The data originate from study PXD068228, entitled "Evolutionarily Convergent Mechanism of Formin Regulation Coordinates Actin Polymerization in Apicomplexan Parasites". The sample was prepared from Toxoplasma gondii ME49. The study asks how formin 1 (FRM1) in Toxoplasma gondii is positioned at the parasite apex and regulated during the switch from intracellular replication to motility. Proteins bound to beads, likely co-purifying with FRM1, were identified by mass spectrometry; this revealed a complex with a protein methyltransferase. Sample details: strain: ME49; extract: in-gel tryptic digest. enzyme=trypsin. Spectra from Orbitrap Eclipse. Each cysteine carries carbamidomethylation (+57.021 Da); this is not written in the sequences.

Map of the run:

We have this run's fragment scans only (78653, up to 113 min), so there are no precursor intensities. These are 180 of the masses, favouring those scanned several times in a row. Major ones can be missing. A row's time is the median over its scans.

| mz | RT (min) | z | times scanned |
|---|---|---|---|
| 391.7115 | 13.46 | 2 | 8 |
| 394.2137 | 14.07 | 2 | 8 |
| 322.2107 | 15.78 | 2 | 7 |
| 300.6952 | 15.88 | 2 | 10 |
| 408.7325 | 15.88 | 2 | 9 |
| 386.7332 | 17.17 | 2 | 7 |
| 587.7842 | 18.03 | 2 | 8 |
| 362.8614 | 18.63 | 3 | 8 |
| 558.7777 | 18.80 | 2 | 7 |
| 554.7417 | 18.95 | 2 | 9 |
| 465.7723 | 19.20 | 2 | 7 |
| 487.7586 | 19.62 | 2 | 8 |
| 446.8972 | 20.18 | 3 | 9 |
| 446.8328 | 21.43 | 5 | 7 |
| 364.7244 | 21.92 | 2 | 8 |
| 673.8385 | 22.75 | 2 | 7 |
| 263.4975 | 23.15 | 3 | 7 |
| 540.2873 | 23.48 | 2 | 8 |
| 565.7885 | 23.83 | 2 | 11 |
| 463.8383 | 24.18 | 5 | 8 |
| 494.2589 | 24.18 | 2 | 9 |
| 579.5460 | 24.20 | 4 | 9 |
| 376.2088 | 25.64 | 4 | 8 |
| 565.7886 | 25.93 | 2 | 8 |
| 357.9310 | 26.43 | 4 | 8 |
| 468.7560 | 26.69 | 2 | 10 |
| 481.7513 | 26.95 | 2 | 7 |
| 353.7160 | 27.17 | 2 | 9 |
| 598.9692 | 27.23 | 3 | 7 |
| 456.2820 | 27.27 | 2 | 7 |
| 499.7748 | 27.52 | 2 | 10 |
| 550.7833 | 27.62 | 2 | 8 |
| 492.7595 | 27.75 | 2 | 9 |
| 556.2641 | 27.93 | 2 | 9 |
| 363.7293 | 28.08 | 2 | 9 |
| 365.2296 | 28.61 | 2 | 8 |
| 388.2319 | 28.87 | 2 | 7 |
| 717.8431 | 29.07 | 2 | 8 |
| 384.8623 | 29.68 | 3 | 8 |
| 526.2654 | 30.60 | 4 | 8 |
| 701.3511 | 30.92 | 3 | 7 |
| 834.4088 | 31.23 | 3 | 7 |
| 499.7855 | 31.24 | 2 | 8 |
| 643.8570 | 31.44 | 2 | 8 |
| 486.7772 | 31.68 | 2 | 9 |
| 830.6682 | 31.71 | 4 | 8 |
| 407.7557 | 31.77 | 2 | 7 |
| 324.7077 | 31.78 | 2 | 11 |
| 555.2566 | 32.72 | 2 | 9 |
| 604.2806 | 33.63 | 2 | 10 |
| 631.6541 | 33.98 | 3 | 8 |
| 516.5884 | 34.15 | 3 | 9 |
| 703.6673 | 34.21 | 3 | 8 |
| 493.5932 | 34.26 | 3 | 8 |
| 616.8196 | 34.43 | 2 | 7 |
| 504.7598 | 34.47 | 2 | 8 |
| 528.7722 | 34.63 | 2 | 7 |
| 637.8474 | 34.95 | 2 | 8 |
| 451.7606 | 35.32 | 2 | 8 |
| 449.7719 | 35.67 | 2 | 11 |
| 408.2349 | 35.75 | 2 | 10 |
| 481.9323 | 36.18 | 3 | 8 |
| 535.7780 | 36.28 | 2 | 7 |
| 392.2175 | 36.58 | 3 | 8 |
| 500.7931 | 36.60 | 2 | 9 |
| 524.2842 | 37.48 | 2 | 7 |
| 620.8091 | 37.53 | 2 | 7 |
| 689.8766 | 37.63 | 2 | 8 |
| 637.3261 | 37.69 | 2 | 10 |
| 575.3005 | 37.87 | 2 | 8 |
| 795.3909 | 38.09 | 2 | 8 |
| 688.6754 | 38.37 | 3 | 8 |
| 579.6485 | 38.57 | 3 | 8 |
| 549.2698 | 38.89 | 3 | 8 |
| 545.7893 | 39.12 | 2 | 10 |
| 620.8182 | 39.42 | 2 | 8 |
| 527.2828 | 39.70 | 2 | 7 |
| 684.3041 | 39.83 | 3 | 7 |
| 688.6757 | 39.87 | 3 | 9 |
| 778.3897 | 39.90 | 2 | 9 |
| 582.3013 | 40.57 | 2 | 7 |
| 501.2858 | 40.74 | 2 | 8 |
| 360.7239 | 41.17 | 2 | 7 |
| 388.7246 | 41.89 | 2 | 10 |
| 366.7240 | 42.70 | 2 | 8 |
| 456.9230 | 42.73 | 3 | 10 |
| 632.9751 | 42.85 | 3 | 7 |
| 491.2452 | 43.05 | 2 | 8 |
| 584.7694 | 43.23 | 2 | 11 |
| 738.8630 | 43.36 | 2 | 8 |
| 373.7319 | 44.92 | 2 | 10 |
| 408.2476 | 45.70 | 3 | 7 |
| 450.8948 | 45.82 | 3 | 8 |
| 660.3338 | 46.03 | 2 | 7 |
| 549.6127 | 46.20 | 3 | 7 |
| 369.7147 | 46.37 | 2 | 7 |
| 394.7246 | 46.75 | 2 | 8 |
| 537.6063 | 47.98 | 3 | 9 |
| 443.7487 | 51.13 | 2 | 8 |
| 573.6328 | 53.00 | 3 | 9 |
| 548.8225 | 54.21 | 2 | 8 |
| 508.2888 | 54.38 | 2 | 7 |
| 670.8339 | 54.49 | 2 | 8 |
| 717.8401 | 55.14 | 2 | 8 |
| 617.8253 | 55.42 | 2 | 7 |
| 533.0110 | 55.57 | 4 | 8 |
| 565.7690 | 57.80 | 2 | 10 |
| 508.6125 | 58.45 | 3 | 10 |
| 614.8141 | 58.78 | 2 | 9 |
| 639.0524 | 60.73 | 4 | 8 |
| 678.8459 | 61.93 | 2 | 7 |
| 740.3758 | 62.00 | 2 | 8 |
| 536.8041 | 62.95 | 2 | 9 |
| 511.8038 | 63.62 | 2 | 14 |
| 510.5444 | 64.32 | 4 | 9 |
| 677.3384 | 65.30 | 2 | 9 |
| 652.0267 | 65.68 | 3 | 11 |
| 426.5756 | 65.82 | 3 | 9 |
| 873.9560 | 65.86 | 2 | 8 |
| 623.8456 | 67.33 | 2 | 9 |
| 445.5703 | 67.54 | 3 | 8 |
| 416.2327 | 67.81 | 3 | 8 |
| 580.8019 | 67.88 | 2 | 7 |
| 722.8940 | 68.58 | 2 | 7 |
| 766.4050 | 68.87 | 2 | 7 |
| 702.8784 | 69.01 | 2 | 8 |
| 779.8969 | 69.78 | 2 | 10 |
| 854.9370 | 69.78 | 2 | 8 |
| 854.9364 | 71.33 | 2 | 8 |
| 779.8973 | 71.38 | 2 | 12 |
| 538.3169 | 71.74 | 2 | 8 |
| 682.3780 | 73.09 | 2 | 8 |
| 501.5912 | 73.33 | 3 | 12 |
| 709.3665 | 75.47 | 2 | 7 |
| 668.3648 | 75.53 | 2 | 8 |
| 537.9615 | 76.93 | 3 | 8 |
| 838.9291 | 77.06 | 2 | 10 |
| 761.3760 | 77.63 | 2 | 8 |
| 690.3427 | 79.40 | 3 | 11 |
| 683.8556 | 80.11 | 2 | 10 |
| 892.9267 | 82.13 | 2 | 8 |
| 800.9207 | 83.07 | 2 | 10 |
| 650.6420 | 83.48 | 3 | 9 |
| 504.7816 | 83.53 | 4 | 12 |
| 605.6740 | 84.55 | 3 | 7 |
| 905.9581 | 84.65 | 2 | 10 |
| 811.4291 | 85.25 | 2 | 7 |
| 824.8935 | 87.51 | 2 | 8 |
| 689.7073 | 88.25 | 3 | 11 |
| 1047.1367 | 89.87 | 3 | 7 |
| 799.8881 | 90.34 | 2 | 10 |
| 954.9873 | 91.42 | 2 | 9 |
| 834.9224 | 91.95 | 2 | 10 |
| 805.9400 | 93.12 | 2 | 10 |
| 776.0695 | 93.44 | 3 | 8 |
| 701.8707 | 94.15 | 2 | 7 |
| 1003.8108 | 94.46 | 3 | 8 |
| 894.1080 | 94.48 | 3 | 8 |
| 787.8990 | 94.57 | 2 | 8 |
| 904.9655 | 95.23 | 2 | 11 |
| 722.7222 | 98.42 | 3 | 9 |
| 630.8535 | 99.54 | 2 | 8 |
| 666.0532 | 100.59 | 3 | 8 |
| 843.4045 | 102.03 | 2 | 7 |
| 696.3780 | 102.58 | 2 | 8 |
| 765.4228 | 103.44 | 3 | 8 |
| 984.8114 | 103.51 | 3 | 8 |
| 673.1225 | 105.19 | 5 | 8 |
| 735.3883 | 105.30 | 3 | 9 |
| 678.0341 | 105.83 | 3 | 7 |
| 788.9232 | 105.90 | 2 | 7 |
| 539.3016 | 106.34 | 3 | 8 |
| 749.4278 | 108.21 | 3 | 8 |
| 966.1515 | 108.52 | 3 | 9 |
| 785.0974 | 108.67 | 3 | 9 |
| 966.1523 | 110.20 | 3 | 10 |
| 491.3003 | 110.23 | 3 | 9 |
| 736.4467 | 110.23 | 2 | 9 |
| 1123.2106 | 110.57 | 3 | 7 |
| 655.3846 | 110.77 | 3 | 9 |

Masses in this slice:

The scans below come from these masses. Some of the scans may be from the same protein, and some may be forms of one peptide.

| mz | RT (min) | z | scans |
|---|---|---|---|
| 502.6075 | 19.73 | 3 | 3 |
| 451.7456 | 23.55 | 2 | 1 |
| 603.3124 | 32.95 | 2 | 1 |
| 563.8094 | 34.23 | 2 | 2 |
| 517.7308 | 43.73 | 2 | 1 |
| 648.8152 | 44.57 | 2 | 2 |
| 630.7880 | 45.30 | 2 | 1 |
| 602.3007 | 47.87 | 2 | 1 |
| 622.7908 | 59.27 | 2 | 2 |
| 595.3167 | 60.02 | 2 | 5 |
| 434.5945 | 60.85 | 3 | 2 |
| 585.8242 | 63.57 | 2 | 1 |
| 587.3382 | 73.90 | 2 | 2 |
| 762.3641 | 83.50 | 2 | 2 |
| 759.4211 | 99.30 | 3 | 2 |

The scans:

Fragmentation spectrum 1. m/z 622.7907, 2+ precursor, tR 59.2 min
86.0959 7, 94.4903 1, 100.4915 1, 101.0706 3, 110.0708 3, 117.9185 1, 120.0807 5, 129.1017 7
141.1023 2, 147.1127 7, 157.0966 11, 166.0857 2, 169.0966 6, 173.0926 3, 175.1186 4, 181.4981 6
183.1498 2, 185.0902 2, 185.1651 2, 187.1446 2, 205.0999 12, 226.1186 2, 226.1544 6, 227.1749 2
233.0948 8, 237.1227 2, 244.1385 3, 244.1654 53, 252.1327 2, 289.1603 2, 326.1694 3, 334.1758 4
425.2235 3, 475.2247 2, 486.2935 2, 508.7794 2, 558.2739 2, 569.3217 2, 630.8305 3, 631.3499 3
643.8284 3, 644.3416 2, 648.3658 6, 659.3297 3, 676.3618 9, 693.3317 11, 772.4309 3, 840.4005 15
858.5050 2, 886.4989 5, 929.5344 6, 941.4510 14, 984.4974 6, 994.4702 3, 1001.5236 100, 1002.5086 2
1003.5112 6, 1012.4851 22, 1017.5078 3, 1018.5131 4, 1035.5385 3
Leading candidate: TMATFAFGENR
Conf.: firm
Source protein: Microneme protein 21 (TGRH88_042550, A0A7J6K0L7)
Peaks accounted for: 1012.49 y9; 840.40 y7; 941.45 y8; 205.10 a2; 693.33 y6; 233.09 b2; 120.08 F immonium; 175.12 y1; 994.47 y9-H2O; 475.22 y4; 289.16 y2

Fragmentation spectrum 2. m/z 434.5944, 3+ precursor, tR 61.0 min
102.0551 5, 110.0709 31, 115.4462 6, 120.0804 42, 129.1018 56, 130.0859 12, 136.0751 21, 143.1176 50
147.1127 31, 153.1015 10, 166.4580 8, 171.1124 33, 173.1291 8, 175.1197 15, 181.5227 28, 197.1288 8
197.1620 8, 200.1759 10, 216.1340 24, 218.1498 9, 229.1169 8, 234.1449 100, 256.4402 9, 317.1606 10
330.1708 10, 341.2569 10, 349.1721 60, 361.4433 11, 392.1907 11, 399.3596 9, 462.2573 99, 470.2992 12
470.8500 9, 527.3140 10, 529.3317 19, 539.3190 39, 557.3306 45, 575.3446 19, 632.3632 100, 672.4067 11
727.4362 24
Leading candidate: KVLESLGILDSK
Conf.: firm
Source protein: Microneme protein 21 (TGRH88_042550, A0A7J6K0L7)
Peaks accounted for: 234.14 y2; 632.36 y6; 462.26 y4; 349.17 y3; 129.10 y1-H2O; 143.12 internal LG-CO; 557.33 b5; 539.32 b5-H2O; 171.11 internal LG; 147.11 y1; 727.44 b7; 216.13 y2-H2O; 529.33 a5; 575.34 y5; 130.09 y1-NH3; 470.30 b4; 341.26 b3; 200.18 a2; 229.12 internal LD; 102.06 E immonium

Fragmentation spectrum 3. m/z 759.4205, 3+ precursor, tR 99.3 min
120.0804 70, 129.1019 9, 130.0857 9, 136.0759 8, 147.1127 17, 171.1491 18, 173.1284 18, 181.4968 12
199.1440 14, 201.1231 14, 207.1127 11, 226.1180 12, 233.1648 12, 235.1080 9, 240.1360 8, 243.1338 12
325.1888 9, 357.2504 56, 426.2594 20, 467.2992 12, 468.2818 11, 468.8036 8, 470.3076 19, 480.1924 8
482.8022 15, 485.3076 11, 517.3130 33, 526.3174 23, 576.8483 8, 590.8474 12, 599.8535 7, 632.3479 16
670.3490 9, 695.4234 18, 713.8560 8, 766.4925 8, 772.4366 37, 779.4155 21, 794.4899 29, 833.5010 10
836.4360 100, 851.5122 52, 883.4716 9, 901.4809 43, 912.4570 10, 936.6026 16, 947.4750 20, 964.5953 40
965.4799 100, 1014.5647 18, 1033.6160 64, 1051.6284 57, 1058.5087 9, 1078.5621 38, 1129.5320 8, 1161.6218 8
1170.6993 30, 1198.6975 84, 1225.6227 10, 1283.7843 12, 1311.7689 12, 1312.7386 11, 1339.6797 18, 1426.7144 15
Leading candidate: SLLRPQVGLSFIEGFM(+15.99)QPIK
Conf.: firm
Source protein: Microneme protein 21 (TGRH88_042550, A0A7J6K0L7)
Peaks accounted for: 836.44 y7; 965.48 y8; 1198.70 b11; 120.08 F immonium; 1033.62 b10-H2O; 1051.63 b10; 357.25 y3; 851.51 b8; 901.48 y8-CH4SO; 964.60 b9; 1078.56 y9; 772.44 y7-CH4SO; 517.31 b10-H2O++; 1170.70 a11; 794.49 b7; 526.32 b10++; 779.42 y6; 947.48 y8-H2O; 426.26 b8++; 470.31 b4; 1014.56 y9-CH4SO; 173.13 a2; 695.42 b6; 147.11 y1; 936.60 a9; 632.35 y5; 482.80 b9++; 201.12 b2; 226.12 internal PQ; 1283.78 a12; 590.85 b11-H2O++; 243.13 internal IE; 1311.77 b12; 467.30 y4-H2O; 468.28 y4-NH3; 207.11 internal SF-CO; 485.31 y4; 833.50 b8-H2O; 1225.62 y10; 325.19 internal PQV; 129.10 y1-H2O; 235.11 internal SF; 130.09 y1-NH3; 766.49 a7; 480.19 internal GFM(+15.99)Q; 599.85 b11++

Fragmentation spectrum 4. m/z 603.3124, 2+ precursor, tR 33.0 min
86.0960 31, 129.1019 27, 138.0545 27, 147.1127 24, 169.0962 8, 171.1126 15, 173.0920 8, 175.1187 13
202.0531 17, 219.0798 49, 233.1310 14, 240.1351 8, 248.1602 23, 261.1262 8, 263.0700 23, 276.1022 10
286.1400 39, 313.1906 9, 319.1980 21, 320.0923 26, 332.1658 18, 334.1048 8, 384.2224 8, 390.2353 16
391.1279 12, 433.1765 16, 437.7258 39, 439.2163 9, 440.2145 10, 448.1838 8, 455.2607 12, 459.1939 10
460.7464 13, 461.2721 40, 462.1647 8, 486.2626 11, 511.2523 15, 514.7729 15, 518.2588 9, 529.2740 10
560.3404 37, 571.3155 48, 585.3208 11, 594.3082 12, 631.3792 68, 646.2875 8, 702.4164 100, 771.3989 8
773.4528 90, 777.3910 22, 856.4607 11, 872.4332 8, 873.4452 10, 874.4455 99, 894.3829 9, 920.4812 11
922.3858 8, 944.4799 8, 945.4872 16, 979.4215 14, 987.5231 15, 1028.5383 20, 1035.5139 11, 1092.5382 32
Leading candidate: LGDM(+15.99)AAAVAAATK
Conf.: firm
Source protein: Microneme protein 21 (TGRH88_042550, A0A7J6K0L7)
Peaks accounted for: 702.42 y8; 773.45 y9; 631.38 y7; 219.08 internal M(+15.99)A; 571.32 parent-CH4SO++; 461.27 y5; 286.14 b3; 560.34 y6; 1092.54 y12; 86.10 L/I immonium; 129.10 y1-H2O; 320.09 internal GDM(+15.99); 147.11 y1; 263.07 internal DM(+15.99); 248.16 y2; 319.20 y3; 1028.54 y12-CH4SO; 433.18 b4; 390.24 y4; 511.25 b6-CH4SO; 171.11 b2; 460.75 y10++; 594.31 parent-H2O++; 391.13 internal GDM(+15.99)A; 486.26 y11-CH4SO++; 1035.51 y11; 920.48 y10; 440.21 b5-CH4SO; 518.26 y11++; 334.10 internal DM(+15.99)A; 173.09 internal AT; 646.29 b7

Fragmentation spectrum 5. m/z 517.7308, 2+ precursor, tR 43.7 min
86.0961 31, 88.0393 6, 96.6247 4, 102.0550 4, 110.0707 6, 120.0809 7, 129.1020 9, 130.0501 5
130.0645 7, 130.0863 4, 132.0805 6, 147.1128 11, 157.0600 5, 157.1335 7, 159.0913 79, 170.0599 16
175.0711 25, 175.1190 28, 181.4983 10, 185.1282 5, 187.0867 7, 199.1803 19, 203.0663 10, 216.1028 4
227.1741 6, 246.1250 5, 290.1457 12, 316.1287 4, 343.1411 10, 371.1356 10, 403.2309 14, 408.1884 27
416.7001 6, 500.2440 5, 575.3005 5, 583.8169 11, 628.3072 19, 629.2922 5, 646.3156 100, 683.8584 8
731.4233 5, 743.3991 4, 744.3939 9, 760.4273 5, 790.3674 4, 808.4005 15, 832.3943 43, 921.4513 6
Leading candidate: DSWENLDR
Conf.: firm
Source protein: Microneme protein 21 (TGRH88_042550, A0A7J6K0L7)
Peaks accounted for: 646.32 y5; 159.09 W immonium; 832.39 y6; 86.10 L/I immonium; 175.12 y1; 408.19 y6-NH3++; 175.07 a2; 628.31 y5-H2O; 403.23 y3; 290.15 y2; 371.14 b3-H2O; 203.07 b2; 416.70 y6++; 88.04 a1; 629.29 y5-NH3; 500.24 y4-NH3; 316.13 internal WE; 102.06 E immonium

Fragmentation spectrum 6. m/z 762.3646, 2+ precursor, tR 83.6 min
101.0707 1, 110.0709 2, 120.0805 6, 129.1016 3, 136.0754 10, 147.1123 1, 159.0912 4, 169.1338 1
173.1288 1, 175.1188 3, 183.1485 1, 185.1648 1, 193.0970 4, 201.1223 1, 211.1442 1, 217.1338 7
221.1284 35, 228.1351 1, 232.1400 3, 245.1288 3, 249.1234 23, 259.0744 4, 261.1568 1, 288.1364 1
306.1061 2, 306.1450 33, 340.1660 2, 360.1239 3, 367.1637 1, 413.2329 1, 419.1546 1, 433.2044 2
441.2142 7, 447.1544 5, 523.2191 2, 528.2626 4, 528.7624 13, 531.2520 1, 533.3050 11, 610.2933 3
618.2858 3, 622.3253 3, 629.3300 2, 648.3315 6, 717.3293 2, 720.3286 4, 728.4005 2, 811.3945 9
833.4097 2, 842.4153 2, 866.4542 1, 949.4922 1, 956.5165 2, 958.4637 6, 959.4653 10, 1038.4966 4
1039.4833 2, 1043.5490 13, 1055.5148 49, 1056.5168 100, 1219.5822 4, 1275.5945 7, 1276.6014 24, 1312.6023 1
Leading candidate: TFGYPFYDTSLGR
Conf.: firm
Source protein: Microneme protein 21 (TGRH88_042550, A0A7J6K0L7)
Peaks accounted for: 1055.51 y9; 221.13 a2; 306.15 b3; 249.12 b2; 533.31 y5; 136.08 Y immonium; 811.39 y7; 217.13 internal PF-CO; 1275.59 y11; 958.46 y8; 648.33 y6; 120.08 F immonium; 528.26 y9++; 1038.50 y9-NH3; 245.13 internal PF; 175.12 y1; 232.14 y2; 523.22 internal PFYD; 288.14 b3-H2O; 201.12 internal SL; 173.13 internal SL-CO

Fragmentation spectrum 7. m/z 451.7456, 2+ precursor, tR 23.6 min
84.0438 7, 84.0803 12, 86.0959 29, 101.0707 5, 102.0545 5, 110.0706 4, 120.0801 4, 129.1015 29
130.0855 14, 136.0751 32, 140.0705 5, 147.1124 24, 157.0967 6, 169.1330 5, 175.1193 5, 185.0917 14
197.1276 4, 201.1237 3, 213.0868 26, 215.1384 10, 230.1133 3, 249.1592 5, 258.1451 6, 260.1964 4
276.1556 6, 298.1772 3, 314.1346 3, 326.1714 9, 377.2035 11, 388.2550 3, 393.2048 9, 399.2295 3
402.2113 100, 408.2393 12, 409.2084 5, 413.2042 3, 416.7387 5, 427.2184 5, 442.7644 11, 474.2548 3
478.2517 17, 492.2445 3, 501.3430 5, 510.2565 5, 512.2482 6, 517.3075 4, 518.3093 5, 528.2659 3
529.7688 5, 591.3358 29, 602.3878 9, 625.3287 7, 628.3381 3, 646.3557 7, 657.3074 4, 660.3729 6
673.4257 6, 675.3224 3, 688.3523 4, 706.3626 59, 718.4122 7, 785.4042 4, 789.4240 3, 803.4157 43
Leading candidate: VPDLTTEK
Conf.: firm
Source protein: Microneme protein 21 (TGRH88_042550, A0A7J6K0L7)
Peaks accounted for: 402.21 y7++; 706.36 y6; 803.42 y7; 591.34 y5; 129.10 y1-H2O; 86.10 L/I immonium; 213.09 internal PD; 147.11 y1; 478.25 y4; 130.09 y1-NH3; 185.09 internal PD-CO; 84.08 K-NH3 immonium; 377.20 y3; 215.14 internal LT; 326.17 internal PDL; 393.20 y7-H2O++; 84.04 E-H2O immonium; 258.15 y2-H2O; 276.16 y2; 427.22 internal PDLT; 102.05 E immonium; 169.13 a2; 197.13 b2; 688.35 y6-H2O; 785.40 y7-H2O; 657.31 internal PDLTTE; 528.27 internal PDLTT

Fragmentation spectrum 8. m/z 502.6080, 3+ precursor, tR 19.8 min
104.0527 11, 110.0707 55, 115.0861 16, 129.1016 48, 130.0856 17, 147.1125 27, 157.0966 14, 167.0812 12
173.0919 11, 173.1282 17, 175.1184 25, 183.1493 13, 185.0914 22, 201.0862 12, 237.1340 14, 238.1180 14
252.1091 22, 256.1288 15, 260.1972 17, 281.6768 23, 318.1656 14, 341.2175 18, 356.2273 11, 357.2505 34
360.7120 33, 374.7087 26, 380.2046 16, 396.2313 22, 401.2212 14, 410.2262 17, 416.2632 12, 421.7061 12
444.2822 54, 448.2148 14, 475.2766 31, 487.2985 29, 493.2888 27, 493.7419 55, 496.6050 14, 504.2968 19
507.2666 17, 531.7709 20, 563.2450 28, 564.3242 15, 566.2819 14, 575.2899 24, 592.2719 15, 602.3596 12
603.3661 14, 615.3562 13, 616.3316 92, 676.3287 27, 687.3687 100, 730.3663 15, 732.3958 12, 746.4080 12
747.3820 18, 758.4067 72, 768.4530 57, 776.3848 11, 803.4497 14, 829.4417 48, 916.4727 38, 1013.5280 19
Leading candidate: HNKIPSAAAGDSPIK
Conf.: firm
Source protein: Microneme protein 21 (TGRH88_042550, A0A7J6K0L7)
Peaks accounted for: 687.37 y7; 616.33 y6; 758.41 y8; 110.07 H immonium; 444.28 y4; 829.44 y9; 129.10 y1-H2O; 916.47 y10; 357.25 y3; 475.28 b4-H2O; 147.11 y1; 493.29 b4; 374.71 b7++; 575.29 b12++; 185.09 internal PS; 252.11 b2; 531.77 b11++; 1013.53 y11; 260.20 y2; 130.09 y1-NH3; 410.23 b8++; 507.27 y11++; 380.20 b3; 256.13 internal PSA; 157.10 internal PS-CO; 496.61 parent-H2O+++; 238.12 internal PSA-H2O; 401.22 b8-H2O++; 566.28 b12-H2O++; 167.08 internal PS-H2O; 356.23 internal NKI

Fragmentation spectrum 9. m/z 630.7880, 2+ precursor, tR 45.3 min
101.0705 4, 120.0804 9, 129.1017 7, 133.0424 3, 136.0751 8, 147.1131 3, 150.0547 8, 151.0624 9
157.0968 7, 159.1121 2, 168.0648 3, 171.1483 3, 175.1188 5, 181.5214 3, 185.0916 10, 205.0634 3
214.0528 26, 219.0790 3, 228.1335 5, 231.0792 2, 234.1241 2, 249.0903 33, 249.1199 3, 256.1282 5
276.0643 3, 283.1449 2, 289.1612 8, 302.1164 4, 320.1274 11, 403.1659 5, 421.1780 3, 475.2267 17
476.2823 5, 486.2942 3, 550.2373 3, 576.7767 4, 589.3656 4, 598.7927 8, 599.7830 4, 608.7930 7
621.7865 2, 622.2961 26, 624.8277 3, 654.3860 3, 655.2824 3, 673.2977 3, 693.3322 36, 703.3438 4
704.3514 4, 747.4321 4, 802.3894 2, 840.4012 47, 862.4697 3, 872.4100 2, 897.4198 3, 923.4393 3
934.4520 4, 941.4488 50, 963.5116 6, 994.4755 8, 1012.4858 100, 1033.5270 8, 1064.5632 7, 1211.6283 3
Against scan 1, the neutral mass is about 15.99 Da heavier. Recurring here: scan 1's y1, y2, y4, y6, y7, y8 and y9. Shifted by that mass: that scan's b2 to 249.09.
Leading candidate: TM(+15.99)ATFAFGENR
Conf.: firm
Source protein: Microneme protein 21 (TGRH88_042550, A0A7J6K0L7)
Peaks accounted for: 1012.49 y9; 941.45 y8; 840.40 y7; 693.33 y6; 249.09 b2; 622.30 y5; 475.23 y4; 320.13 b3; 185.09 b2-CH4SO; 120.08 F immonium; 289.16 y2; 598.79 parent-CH4SO++; 994.48 y9-H2O; 403.17 b4-H2O; 256.13 b3-CH4SO; 175.12 y1; 302.12 b3-H2O; 923.44 y8-H2O; 421.18 b4; 219.08 internal M(+15.99)A; 550.24 b5-H2O; 621.79 parent-H2O++; 231.08 b2-H2O

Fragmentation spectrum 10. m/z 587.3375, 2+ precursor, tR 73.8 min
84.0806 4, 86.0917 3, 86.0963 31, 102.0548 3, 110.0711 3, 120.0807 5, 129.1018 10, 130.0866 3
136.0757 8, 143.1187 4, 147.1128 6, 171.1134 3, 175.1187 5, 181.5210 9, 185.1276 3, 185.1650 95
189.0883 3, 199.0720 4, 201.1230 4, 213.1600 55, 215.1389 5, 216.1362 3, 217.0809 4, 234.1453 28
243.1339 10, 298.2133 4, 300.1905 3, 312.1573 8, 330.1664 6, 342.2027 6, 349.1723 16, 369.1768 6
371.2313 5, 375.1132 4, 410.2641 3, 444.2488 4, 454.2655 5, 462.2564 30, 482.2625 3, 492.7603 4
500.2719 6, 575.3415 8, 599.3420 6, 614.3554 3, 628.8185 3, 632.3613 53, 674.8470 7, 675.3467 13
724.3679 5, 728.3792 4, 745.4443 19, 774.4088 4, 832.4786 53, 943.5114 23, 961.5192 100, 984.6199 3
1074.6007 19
Compared with scan 2, this peptide measures about 128.10 Da lighter. The peaks in common include scan 2's y1, y2, y3, y4, y5 and y6. Moved by the same mass: scan 2's b3 to 213.16 (b2 here), b4 to 342.20 (b3 here), b7 to 599.34 (b6 here).
Leading candidate: VLESLGILDSK
Conf.: firm
Source protein: Microneme protein 21 (TGRH88_042550, A0A7J6K0L7)
Peaks accounted for: 961.52 y9; 185.17 a2; 213.16 b2; 832.48 y8; 632.36 y6; 86.10 L/I immonium; 462.26 y4; 234.15 y2; 943.51 y9-H2O; 1074.60 y10; 745.44 y7; 349.17 y3; 129.10 y1-H2O; 243.13 internal LE; 312.16 internal LES-H2O; 575.34 y5; 147.11 y1; 330.17 internal LES; 599.34 b6; 342.20 b3; 371.23 internal SLGI; 215.14 internal LE-CO; 444.25 y4-H2O; 143.12 internal LG-CO; 84.08 K-NH3 immonium; 217.08 internal ES; 201.12 internal SL; 199.07 internal ES-H2O; 171.11 internal LG; 614.36 y6-H2O; 130.09 y1-NH3; 189.09 internal ES-CO; 216.14 y2-H2O; 102.05 E immonium

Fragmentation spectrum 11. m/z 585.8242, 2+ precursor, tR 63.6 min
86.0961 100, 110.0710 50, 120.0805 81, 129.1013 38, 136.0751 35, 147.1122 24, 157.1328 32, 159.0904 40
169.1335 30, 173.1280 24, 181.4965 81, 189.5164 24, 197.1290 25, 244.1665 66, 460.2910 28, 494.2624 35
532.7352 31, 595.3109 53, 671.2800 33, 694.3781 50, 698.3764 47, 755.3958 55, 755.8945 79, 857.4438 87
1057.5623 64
Leading candidate: ISLYVTSYPK
Conf.: firm
Source protein: Microneme protein 21 (TGRH88_042550, A0A7J6K0L7)
Peaks accounted for: 86.10 L/I immonium; 857.44 y7; 244.17 y2; 1057.56 y9; 595.31 y5; 694.38 y6; 129.10 y1-H2O; 136.08 Y immonium; 494.26 y4; 147.11 y1; 173.13 a2

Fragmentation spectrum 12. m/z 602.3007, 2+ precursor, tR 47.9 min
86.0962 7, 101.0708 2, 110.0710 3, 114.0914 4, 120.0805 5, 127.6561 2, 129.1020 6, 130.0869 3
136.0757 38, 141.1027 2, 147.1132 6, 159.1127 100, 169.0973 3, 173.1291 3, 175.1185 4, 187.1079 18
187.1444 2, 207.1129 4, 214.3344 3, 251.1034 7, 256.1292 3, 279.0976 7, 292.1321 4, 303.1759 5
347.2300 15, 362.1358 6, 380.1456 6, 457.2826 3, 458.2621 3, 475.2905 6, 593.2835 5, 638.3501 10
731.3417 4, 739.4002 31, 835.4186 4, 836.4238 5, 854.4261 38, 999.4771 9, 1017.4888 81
Leading candidate: SVYDTYQSLK
Conf.: firm
Source protein: Microneme protein 21 (TGRH88_042550, A0A7J6K0L7)
Peaks accounted for: 159.11 a2; 1017.49 y8; 854.43 y7; 136.08 Y immonium; 739.40 y6; 187.11 b2; 347.23 y3; 638.35 y5; 999.48 y8-H2O; 279.10 internal YD; 251.10 internal YD-CO; 86.10 L/I immonium; 475.29 y4; 362.14 internal YDT-H2O; 380.15 internal YDT; 147.11 y1; 129.10 y1-H2O; 836.42 y7-H2O; 292.13 internal YQ; 130.09 y1-NH3; 458.26 y4-NH3; 457.28 y4-H2O; 169.10 b2-H2O; 101.07 Q immonium

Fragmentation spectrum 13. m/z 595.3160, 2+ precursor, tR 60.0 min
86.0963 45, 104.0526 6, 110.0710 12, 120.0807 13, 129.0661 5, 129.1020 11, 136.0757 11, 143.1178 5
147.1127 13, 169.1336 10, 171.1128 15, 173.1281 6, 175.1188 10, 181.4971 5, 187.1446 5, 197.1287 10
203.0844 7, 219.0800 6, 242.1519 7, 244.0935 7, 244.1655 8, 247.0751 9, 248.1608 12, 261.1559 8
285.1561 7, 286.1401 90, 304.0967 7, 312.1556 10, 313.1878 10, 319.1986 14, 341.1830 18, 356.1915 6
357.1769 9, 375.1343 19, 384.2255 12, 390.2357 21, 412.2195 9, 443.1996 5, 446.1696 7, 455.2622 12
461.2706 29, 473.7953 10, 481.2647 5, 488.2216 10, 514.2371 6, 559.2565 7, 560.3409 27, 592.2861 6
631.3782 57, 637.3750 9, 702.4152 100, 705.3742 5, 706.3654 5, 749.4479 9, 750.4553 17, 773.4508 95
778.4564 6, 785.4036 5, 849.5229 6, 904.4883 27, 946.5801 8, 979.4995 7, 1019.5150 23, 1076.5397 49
Compared with scan 4, the neutral mass is about 15.99 Da lighter. Recurring here: that scan's y2, y3, y4, y5, y6, y7, y8 and y9. Moved by the same mass: that scan's y10 to 904.49, y11 to 1019.52, y12 to 1076.54.
Leading candidate: LGDMAAAVAAATK
Conf.: firm
Source protein: Microneme protein 21 (TGRH88_042550, A0A7J6K0L7)
Peaks accounted for: 702.42 y8; 773.45 y9; 286.14 b3; 631.38 y7; 1076.54 y12; 86.10 L/I immonium; 461.27 y5; 560.34 y6; 904.49 y10; 1019.52 y11; 390.24 y4; 375.13 internal GDMA; 171.11 b2; 319.20 y3; 147.11 y1; 248.16 y2; 129.10 y1-H2O; 488.22 b5; 313.19 internal AAAV; 247.08 internal DM; 304.10 internal GDM; 242.15 internal AAV; 559.26 b6; 203.08 internal MA; 104.05 M immonium; 219.08 internal DM-CO; 143.12 a2

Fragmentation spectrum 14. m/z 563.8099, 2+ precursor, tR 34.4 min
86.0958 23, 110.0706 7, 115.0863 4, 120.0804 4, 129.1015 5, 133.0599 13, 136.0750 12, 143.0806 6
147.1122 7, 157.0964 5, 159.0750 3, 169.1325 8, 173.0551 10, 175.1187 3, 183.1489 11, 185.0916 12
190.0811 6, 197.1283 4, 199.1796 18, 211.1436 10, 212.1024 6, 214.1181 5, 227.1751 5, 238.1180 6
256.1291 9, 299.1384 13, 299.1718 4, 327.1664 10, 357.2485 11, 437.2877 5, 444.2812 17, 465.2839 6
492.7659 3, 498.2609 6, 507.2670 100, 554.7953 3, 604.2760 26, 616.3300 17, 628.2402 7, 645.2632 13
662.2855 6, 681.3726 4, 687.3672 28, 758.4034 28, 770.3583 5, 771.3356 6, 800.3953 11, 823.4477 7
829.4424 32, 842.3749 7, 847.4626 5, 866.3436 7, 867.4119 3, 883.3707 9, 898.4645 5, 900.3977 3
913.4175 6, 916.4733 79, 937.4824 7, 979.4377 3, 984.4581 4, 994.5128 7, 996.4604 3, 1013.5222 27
Against scan 8, this peptide measures about 379.20 Da lighter. Shared peaks include that scan's y4, y6, y7, y8, y9, y10, y11 and y11++.
Leading candidate: IPSAAAGDSPIK
Conf.: firm
Source protein: Microneme protein 21 (TGRH88_042550, A0A7J6K0L7)
Peaks accounted for: 507.27 y11++; 916.47 y10; 829.44 y9; 758.40 y8; 687.37 y7; 1013.52 y11; 86.10 L/I immonium; 444.28 y4; 616.33 y6; 185.09 internal PS; 183.15 a2; 357.25 y3; 173.06 internal GD; 327.17 internal PSAA; 211.14 b2; 256.13 internal PSA; 147.11 y1; 238.12 internal PSA-H2O; 498.26 y11-H2O++; 143.08 internal AA; 129.10 y1-H2O; 214.12 internal AAA; 157.10 internal PS-CO; 898.46 y10-H2O; 770.36 b9; 115.09 internal AA-CO; 159.08 internal SA; 867.41 b10

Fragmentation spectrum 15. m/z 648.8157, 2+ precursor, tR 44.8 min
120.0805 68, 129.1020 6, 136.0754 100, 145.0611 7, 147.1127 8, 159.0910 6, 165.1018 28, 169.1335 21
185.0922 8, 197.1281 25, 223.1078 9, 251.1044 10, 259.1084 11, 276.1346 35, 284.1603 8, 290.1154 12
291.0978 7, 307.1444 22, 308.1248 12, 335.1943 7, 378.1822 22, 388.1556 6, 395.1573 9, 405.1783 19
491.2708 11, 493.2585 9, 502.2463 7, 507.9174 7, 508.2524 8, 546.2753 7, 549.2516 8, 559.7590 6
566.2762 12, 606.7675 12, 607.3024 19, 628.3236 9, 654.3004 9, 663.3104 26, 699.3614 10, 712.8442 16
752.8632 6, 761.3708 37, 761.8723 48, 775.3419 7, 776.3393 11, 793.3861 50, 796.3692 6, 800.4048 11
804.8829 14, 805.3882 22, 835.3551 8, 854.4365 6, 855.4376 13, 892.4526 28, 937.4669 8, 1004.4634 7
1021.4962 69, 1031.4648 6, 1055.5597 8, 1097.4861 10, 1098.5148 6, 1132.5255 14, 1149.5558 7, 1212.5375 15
Leading candidate: FQEVWNSASTK
Conf.: firm
Source protein: Microneme protein 21 (TGRH88_042550, A0A7J6K0L7)
Peaks accounted for: 1021.50 y9; 120.08 F immonium; 793.39 y7; 276.13 b2; 892.45 y8; 607.30 y6; 405.18 b3; 566.28 y10-H2O++; 259.11 b2-NH3; 493.26 y5; 147.11 y1; 335.19 y3; 502.25 y9-H2O++; 1004.46 y9-NH3; 1149.56 y10; 388.16 b3-NH3; 129.10 y1-H2O; 159.09 W immonium; 1031.46 b9-H2O

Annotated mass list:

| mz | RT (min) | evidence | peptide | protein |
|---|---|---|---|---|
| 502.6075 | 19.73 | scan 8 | HNKIPSAAAGDSPIK | TGRH88_042550 |
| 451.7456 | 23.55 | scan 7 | VPDLTTEK | TGRH88_042550 |
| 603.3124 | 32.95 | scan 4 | LGDM(+15.99)AAAVAAATK | TGRH88_042550 |
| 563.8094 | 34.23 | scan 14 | IPSAAAGDSPIK | TGRH88_042550 |
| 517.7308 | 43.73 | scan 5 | DSWENLDR | TGRH88_042550 |
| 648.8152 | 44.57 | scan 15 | FQEVWNSASTK | TGRH88_042550 |
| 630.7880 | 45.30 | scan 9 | TM(+15.99)ATFAFGENR | TGRH88_042550 |
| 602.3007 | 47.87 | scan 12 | SVYDTYQSLK | TGRH88_042550 |
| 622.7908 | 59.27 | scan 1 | TMATFAFGENR | TGRH88_042550 |
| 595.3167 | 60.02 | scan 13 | LGDMAAAVAAATK | TGRH88_042550 |
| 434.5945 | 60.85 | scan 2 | KVLESLGILDSK | TGRH88_042550 |
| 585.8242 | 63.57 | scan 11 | ISLYVTSYPK | TGRH88_042550 |
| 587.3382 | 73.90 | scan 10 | VLESLGILDSK | TGRH88_042550 |
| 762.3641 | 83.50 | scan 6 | TFGYPFYDTSLGR | TGRH88_042550 |
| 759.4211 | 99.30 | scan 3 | SLLRPQVGLSFIEGFM(+15.99)QPIK | TGRH88_042550 |

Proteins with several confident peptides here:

- Scans 1, 2, 3, 4, 5, 6, 7, 8, 9, 10, 11, 12, 13, 14 and 15: 13 peptides of Microneme protein 21 (TGRH88_042550, A0A7J6K0L7). These scans cover residues 61-72, 79-126, 229-238, 241-259, 283-290, 297-306, 310-320 and 323-335 of its 347 residues.